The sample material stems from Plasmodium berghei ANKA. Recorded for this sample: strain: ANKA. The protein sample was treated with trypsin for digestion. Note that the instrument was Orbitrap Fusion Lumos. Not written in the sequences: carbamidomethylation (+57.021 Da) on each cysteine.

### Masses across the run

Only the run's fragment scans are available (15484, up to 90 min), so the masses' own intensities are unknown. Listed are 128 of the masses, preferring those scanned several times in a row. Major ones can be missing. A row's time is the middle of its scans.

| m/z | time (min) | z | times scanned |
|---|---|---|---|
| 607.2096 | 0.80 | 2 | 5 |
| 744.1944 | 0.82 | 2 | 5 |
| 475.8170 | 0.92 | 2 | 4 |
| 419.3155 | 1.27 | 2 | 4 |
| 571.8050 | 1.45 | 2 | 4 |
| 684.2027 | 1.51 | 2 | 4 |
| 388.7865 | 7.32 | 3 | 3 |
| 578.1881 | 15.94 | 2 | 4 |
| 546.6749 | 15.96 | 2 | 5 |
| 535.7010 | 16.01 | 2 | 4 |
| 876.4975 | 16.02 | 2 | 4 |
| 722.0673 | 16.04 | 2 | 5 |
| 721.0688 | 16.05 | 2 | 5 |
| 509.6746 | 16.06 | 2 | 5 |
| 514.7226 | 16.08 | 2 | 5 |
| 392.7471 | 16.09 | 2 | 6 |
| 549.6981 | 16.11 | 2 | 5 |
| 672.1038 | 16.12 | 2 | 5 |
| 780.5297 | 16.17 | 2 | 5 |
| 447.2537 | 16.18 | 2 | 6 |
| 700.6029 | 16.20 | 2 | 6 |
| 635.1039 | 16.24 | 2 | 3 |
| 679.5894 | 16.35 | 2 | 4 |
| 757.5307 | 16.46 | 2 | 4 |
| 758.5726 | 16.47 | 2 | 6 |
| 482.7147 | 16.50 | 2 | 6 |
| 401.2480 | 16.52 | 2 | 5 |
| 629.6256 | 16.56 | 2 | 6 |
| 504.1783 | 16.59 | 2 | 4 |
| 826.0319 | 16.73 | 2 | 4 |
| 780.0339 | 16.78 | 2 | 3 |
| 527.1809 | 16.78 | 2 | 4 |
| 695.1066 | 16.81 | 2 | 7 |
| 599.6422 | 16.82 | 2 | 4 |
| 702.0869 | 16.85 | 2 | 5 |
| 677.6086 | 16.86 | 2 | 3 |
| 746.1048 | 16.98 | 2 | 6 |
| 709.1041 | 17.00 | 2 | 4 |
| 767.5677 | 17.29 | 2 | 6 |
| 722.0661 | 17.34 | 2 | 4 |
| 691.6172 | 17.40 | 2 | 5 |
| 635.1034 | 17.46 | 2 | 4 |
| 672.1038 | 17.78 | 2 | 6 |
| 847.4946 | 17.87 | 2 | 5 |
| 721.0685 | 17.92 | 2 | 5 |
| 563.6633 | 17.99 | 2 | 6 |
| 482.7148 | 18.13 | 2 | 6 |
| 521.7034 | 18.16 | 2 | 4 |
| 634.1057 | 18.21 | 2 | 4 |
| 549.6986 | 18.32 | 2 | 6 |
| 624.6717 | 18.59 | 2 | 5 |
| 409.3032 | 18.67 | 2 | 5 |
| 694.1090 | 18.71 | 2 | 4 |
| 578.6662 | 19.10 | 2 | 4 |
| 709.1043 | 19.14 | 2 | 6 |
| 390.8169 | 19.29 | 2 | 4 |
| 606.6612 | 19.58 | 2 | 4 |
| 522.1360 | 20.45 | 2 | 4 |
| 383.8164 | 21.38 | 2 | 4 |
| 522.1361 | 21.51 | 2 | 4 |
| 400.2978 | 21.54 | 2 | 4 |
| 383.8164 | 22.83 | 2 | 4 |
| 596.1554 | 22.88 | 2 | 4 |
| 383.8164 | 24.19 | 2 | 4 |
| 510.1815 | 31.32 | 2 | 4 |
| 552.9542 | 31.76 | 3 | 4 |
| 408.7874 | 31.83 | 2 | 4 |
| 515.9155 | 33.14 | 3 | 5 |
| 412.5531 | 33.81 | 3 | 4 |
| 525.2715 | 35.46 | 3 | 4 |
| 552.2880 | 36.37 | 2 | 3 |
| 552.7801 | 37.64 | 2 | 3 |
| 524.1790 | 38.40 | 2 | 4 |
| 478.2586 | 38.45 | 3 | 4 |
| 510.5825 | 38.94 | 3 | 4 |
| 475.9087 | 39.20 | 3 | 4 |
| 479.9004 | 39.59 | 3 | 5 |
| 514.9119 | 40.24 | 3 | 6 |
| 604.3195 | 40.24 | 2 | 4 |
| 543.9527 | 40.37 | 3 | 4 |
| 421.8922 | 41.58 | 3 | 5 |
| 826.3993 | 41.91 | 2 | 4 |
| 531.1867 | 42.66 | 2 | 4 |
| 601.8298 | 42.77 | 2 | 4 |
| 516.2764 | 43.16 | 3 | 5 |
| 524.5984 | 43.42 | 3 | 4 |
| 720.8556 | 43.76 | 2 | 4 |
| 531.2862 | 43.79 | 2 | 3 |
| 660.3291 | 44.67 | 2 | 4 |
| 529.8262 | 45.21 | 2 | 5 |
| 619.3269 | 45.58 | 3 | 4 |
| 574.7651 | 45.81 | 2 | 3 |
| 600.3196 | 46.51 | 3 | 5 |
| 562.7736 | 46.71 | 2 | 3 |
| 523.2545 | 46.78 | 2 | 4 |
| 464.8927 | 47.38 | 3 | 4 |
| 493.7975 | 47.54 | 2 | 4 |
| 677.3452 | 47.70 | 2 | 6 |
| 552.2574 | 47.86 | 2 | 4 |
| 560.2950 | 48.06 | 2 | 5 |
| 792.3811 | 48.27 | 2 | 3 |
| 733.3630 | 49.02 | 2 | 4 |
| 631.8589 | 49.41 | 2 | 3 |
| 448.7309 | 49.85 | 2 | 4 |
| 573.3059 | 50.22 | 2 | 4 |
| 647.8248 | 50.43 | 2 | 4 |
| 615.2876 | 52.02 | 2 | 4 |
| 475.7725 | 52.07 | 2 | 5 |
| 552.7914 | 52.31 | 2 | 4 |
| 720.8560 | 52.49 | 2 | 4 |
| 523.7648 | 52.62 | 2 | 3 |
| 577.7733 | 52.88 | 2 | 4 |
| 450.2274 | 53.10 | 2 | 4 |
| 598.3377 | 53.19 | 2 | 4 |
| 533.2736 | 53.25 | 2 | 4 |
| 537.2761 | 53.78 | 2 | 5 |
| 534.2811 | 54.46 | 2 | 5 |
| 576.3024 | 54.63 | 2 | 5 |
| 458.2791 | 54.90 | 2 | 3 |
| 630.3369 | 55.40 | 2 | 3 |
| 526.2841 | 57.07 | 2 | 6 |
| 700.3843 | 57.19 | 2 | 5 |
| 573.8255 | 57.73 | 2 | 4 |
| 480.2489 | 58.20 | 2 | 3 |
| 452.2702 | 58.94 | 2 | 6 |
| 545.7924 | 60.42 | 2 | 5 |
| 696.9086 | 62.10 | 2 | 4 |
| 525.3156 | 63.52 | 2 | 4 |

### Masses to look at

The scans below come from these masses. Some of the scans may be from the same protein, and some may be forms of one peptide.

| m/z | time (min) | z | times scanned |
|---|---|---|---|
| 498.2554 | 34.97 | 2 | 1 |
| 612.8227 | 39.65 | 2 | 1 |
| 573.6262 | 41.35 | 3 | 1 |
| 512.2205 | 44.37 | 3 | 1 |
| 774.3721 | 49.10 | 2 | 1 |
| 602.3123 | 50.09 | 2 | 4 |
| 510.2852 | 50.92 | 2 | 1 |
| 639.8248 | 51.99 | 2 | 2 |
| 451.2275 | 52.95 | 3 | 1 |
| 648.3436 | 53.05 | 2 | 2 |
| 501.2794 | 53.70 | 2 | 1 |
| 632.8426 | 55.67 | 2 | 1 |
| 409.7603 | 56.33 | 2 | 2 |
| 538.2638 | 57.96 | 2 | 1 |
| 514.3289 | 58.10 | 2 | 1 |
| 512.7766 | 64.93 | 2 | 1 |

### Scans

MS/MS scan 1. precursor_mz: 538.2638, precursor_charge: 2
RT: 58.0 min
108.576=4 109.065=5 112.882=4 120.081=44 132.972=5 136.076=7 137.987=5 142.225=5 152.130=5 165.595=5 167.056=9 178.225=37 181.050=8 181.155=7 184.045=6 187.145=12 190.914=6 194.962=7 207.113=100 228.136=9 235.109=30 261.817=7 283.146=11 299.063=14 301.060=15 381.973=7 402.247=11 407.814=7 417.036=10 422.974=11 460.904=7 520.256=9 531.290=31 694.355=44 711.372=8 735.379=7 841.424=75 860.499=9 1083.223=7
Fragment assignments:
- imm. F, 120.081
- imm. Y, 136.076
- a2, 207.113
- int LN, 228.136
- b2, 235.109
- y3, 402.247
- y4, 531.290
- y5, 694.355
- y6, 841.424
Leading candidate: SFFYELNR (confident)
Source protein: Condensin complex subunit 1, putative (PBANKA_1038900, A0A509AKA7)

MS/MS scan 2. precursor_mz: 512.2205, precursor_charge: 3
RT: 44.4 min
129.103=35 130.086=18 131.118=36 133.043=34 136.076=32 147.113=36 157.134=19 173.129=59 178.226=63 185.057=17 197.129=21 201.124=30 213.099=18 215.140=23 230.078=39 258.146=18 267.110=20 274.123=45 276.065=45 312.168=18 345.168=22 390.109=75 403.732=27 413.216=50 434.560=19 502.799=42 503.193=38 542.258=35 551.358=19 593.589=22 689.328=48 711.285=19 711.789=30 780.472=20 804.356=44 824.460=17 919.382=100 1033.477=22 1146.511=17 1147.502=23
Fragment assignments:
- y1-H2O, 129.103
- y1-NH3, 130.086
- imm. C(cam), 133.043
- y1, 147.113
- y2-H2O, 258.146
- b2, 274.123
- y5++, 345.168
- int CDN, 390.109
- y3, 413.216
- b4, 503.193
- y4, 542.258
- y5, 689.328
- y11++, 711.285
- y11++ M+1, 711.789
- y6, 804.356
- y7, 919.382
- y9, 1146.511
Leading candidate: ICDNLDDFEHEK (confident)
Source protein: Condensin complex subunit 1, putative (PBANKA_1038900, A0A509AKA7)

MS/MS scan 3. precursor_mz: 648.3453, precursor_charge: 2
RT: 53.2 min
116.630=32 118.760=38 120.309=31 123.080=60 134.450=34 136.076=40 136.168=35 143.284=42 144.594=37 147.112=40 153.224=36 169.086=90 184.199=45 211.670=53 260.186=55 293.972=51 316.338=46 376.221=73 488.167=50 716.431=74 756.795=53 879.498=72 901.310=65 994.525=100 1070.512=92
Fragment assignments:
- imm. Y, 136.076
- y1, 147.112
- y3, 376.221
- y6, 716.431
- y7, 879.498
- y8, 994.525
Leading candidate: TSIDYINITQK (confident)
Source protein: U3 small nucleolar RNA-associated protein 12, putative (PBANKA_1311800, A0A509AQ79)

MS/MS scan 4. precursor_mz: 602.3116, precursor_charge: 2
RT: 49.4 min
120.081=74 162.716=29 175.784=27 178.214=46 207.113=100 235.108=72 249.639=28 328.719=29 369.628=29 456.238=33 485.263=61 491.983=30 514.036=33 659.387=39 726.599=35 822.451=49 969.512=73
Against scan 1, this peptide measures about 128.10 Da heavier. Recurring here: that scan's b2. Moved by the same mass: that scan's y4 to 659.387 (y5 here), y5 to 822.451 (y6 here), y6 to 969.512 (y7 here).
Fragment assignments:
- imm. F, 120.081
- a2, 207.113
- b2, 235.108
- y7++, 485.263
- y5, 659.387
- y6, 822.451
- y7, 969.512
Leading candidate: SFFYELNRK (probable)
Source protein: Condensin complex subunit 1, putative (PBANKA_1038900, A0A509AKA7)

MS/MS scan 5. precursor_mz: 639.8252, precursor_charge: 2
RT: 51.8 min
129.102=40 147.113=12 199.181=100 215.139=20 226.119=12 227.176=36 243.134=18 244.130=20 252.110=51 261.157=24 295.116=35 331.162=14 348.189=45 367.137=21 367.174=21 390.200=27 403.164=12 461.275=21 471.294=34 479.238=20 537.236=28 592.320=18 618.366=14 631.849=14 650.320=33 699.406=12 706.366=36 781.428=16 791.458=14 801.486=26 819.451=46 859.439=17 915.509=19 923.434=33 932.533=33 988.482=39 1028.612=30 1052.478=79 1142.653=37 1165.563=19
Fragment assignments:
- y1-H2O, 129.102
- y1, 147.113
- a2, 199.181
- b2, 227.176
- y3, 390.200
- int IEC, 403.164
- y4, 537.236
- y5, 650.320
- y6-CH4SO, 699.406
- y7-CH4SO, 859.439
- y7, 923.434
- y8-CH4SO, 988.482
- y8, 1052.478
- y9, 1165.563
Leading candidate: IIECLLM[Oxidation]NEK (probable)
Source protein: Condensin complex subunit 1, putative (PBANKA_1038900, A0A509AKA7)

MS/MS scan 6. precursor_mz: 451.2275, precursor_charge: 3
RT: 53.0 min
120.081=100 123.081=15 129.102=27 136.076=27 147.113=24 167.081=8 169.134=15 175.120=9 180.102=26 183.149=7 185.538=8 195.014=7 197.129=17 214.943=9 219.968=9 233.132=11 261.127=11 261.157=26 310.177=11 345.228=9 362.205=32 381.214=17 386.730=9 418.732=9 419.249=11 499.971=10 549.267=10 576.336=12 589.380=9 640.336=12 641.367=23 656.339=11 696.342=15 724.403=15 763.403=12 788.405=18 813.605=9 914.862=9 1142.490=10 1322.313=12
Fragment assignments:
- imm. F, 120.081
- y1-H2O, 129.102
- imm. Y, 136.076
- y1, 147.113
- y2, 261.157
- y3, 362.205
- b4, 549.267
- y5, 656.339
- b5, 696.342
Leading candidate: KEQYFFFTNK (confident)
Source protein: Condensin complex subunit 1, putative (PBANKA_1038900, A0A509AKA7)

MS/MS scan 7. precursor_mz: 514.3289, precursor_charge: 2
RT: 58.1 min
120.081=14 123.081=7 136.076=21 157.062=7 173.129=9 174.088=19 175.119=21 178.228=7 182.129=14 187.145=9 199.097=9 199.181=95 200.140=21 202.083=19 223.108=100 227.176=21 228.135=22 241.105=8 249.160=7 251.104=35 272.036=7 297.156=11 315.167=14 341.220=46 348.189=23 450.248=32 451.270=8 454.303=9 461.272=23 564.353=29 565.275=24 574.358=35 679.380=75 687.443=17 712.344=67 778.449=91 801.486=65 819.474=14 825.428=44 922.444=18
Fragment assignments:
- a2, 199.181
- b2, 227.176
- int INS-H2O, 297.156
- int INS, 315.167
- b3, 341.220
- y3, 348.189
- b4, 454.303
- y4, 461.272
- y5, 574.358
- y6, 687.443
- y7, 801.486
Leading candidate: LINIIINSK (confident)
Source protein: Condensin complex subunit 1, putative (PBANKA_1038900, A0A509AKA7)
Likely interfering peptide: SYVDLYLR, charge 2, m/z 514.77; its peaks: y1 175.119, b2 251.104, y3 451.270, y4 564.353, y5 679.380, y6 778.449

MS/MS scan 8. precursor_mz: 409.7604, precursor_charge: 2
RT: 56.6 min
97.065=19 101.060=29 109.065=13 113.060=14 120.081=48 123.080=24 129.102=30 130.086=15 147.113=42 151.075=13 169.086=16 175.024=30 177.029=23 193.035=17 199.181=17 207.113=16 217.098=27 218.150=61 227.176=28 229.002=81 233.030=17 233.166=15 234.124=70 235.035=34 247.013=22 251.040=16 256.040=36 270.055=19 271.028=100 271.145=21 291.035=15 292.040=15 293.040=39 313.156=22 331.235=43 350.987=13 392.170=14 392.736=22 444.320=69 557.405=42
Fragment assignments:
- imm. F, 120.081
- y1-H2O, 129.102
- y1-NH3, 130.086
- y1, 147.113
- y2, 218.150
- a2, 234.124
- y3, 331.235
- y4, 444.320
- y5, 557.405
Leading candidate: NFIILAK (probable)
Source protein: Condensin complex subunit 1, putative (PBANKA_1038900, A0A509AKA7)

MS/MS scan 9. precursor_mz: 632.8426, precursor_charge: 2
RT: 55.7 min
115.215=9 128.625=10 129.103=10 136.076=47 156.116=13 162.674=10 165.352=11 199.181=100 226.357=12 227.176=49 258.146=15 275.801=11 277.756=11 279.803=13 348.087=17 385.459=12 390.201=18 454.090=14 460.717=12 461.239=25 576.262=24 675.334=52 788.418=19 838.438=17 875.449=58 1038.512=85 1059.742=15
Fragment assignments:
- y1-H2O, 129.103
- imm. Y, 136.076
- a2, 199.181
- b2, 227.176
- y2-NH3, 258.146
- y3, 390.201
- y4, 461.239
- y5, 576.262
- y6, 675.334
- y7, 788.418
- y8, 875.449
- y9, 1038.512
Leading candidate: LLYSIVDADQK (confident)
Source protein: Condensin complex subunit 1, putative (PBANKA_1038900, A0A509AKA7)

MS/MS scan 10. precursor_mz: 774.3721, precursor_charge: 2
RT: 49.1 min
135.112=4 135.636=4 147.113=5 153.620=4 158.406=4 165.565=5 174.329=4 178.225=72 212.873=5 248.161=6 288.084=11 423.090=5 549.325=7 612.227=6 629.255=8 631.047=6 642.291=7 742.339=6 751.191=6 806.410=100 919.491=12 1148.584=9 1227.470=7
Fragment assignments:
- y1, 147.113
- y2, 248.161
- b3, 288.084
- y5, 549.325
- b6-NH3, 612.227
- b6, 629.255
- b7, 742.339
- y7, 806.410
- y8, 919.491
Leading candidate: GDDLNNIPCSTLTK (probable)
Source protein: Condensin complex subunit 1, putative (PBANKA_1038900, A0A509AKA7)

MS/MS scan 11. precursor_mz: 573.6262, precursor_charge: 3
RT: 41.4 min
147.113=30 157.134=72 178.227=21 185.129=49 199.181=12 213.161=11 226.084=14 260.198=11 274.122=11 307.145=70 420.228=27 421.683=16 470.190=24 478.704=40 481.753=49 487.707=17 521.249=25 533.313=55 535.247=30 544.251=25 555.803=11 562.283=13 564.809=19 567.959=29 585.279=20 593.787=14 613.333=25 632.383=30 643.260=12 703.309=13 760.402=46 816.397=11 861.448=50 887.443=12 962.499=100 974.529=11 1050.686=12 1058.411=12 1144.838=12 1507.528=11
Fragment assignments:
- y1, 147.113
- b2-H2O, 226.084
- y2, 307.145
- y3, 420.228
- b7-H2O++, 421.683
- b8-H2O++, 478.704
- b8++, 487.707
- y4, 533.313
- b9-H2O++, 535.247
- b9++, 544.251
- b10++, 593.787
- y5, 632.383
- y8, 974.529
Leading candidate: ENQHVHDNLVLICK (confident)
Source protein: Condensin complex subunit 1, putative (PBANKA_1038900, A0A509AKA7)

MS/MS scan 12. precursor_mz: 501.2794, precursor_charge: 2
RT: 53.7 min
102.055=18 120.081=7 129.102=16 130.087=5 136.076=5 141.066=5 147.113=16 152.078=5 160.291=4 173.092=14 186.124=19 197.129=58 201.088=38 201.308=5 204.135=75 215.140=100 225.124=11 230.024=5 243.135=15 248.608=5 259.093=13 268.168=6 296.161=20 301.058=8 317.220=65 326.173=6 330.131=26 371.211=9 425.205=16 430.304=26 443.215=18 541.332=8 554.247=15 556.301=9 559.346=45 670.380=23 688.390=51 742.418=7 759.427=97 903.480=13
Fragment assignments:
- a1, 102.055
- y1-H2O, 129.102
- y1-NH3, 130.087
- y1, 147.113
- int AE-CO, 173.092
- y2-H2O, 186.124
- int AE, 201.088
- y2, 204.135
- a2, 215.140
- b2-H2O, 225.124
- b2, 243.135
- int EE, 259.093
- b3-H2O, 296.161
- y3, 317.220
- int AEE, 330.131
- y7-H2O++, 371.211
- b4-H2O, 425.205
- y4, 430.304
- b4, 443.215
- y5-H2O, 541.332
- b5-H2O, 554.247
- y5, 559.346
- y6-H2O, 670.380
- y6, 688.390
- y7, 759.427
Leading candidate: ELAEEILGK (confident)
Source protein: Condensin complex subunit 1, putative (PBANKA_1038900, A0A509AKA7)

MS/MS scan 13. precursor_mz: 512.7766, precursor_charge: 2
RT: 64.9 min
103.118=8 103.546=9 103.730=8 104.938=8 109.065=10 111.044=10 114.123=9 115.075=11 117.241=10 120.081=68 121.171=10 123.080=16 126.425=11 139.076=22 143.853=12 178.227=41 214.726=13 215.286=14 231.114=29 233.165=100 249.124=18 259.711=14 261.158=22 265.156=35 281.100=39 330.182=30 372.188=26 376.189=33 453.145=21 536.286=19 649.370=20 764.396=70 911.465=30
Fragment assignments:
- imm. F, 120.081
- a2, 233.165
- b2, 261.158
- y3-NH3, 372.188
- b3, 376.189
- y4, 536.286
- y5, 649.370
- b6, 764.396
- y7, 911.465
Leading candidate: LFDIFQNK (confident)
Source protein: U3 small nucleolar RNA-associated protein 12, putative (PBANKA_1311800, A0A509AQ79)

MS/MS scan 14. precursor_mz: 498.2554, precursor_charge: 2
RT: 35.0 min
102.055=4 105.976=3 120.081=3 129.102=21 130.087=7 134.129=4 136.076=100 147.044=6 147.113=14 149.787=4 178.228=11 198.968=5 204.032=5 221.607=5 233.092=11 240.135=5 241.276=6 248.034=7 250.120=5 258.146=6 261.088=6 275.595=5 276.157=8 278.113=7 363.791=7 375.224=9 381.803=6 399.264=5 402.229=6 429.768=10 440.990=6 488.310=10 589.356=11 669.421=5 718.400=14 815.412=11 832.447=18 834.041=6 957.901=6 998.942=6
Fragment assignments:
- imm. E, 102.055
- y1-H2O, 129.102
- y1-NH3, 130.087
- imm. Y, 136.076
- y1, 147.113
- a2, 250.120
- y2-H2O, 258.146
- b2-NH3, 261.088
- y2, 276.157
- b2, 278.113
- y3, 375.224
- y4, 488.310
- y5, 589.356
- y6, 718.400
- y7-NH3, 815.412
- y7, 832.447
Leading candidate: YNETLVEK (confident)
Source protein: Condensin complex subunit 1, putative (PBANKA_1038900, A0A509AKA7)

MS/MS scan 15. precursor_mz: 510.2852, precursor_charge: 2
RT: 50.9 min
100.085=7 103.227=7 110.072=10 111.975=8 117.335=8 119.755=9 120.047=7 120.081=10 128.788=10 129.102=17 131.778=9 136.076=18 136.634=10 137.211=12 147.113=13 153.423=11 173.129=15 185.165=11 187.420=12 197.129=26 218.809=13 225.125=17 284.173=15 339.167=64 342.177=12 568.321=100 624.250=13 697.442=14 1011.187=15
Fragment assignments:
- imm. H, 110.072
- y1-H2O, 129.102
- y1, 147.113
- a2, 197.129
- b2, 225.125
- y2, 284.173
- b3, 339.167
- y5, 568.321
Leading candidate: [Gln->pyro-Glu]-QINIGNLHK (confident)
Source protein: Zinc finger protein, putative (PBANKA_1237600, A0A509AQU0)

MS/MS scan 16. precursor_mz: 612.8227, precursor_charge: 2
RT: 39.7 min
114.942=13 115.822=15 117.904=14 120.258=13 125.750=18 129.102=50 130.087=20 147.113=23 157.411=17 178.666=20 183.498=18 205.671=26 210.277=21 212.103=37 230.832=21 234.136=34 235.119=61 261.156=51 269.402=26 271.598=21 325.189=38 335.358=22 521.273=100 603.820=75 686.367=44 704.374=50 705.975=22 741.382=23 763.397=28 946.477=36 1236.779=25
Fragment assignments:
- y1-H2O, 129.102
- y1-NH3, 130.087
- y1, 147.113
- int PN, 212.103
- b2, 235.119
- y2, 261.156
- int PNI, 325.189
- y4, 521.273
- precursor-H2O++, 603.820
- b6-H2O, 686.367
- b6, 704.374
- y6, 763.397
- b8-H2O, 946.477
Leading candidate: HPNILEPYNK (probable)
Source protein: Condensin complex subunit 1, putative (PBANKA_1038900, A0A509AKA7)

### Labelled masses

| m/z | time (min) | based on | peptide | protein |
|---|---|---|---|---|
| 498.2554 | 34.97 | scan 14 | YNETLVEK | Condensin complex subunit 1, putative (A0A509AKA7) |
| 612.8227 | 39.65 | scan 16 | HPNILEPYNK | Condensin complex subunit 1, putative (A0A509AKA7) |
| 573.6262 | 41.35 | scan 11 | ENQHVHDNLVLICK | Condensin complex subunit 1, putative (A0A509AKA7) |
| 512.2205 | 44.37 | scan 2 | ICDNLDDFEHEK | Condensin complex subunit 1, putative (A0A509AKA7) |
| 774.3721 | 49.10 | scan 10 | GDDLNNIPCSTLTK | Condensin complex subunit 1, putative (A0A509AKA7) |
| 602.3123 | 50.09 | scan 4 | SFFYELNRK | Condensin complex subunit 1, putative (A0A509AKA7) |
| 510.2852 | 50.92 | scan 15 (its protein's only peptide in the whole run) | [Gln->pyro-Glu]-QINIGNLHK | Zinc finger protein, putative (A0A509AQU0) (rests on one peptide) |
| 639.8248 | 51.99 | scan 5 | IIECLLM[Oxidation]NEK | Condensin complex subunit 1, putative (A0A509AKA7) |
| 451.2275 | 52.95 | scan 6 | KEQYFFFTNK | Condensin complex subunit 1, putative (A0A509AKA7) |
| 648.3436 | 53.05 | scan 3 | TSIDYINITQK | U3 small nucleolar RNA-associated protein 12, putative (A0A509AQ79) |
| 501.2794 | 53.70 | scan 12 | ELAEEILGK | Condensin complex subunit 1, putative (A0A509AKA7) |
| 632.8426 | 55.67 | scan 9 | LLYSIVDADQK | Condensin complex subunit 1, putative (A0A509AKA7) |
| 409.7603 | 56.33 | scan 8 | NFIILAK | Condensin complex subunit 1, putative (A0A509AKA7) |
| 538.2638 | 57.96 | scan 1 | SFFYELNR | Condensin complex subunit 1, putative (A0A509AKA7) |
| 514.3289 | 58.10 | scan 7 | LINIIINSK | Condensin complex subunit 1, putative (A0A509AKA7) |
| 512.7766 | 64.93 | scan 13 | LFDIFQNK | U3 small nucleolar RNA-associated protein 12, putative (A0A509AQ79) |

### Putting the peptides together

- Scans 1, 2, 4, 5, 6, 7, 8, 9, 10, 11, 12, 14 and 16: 13 peptides of Condensin complex subunit 1, putative (PBANKA_1038900, A0A509AKA7). These scans cover residues 82-93, 484-490, 893-903, 963-971, 981-990, 1044-1053, 1232-1245, 1507-1516, 1573-1581, 1625-1632, 1681-1694 and 1744-1752 of its 1794 residues.
- Scans 3 and 13: 2 peptides of U3 small nucleolar RNA-associated protein 12, putative (PBANKA_1311800, A0A509AQ79). These scans cover residues 93-100 and 402-412 of its 1184 residues.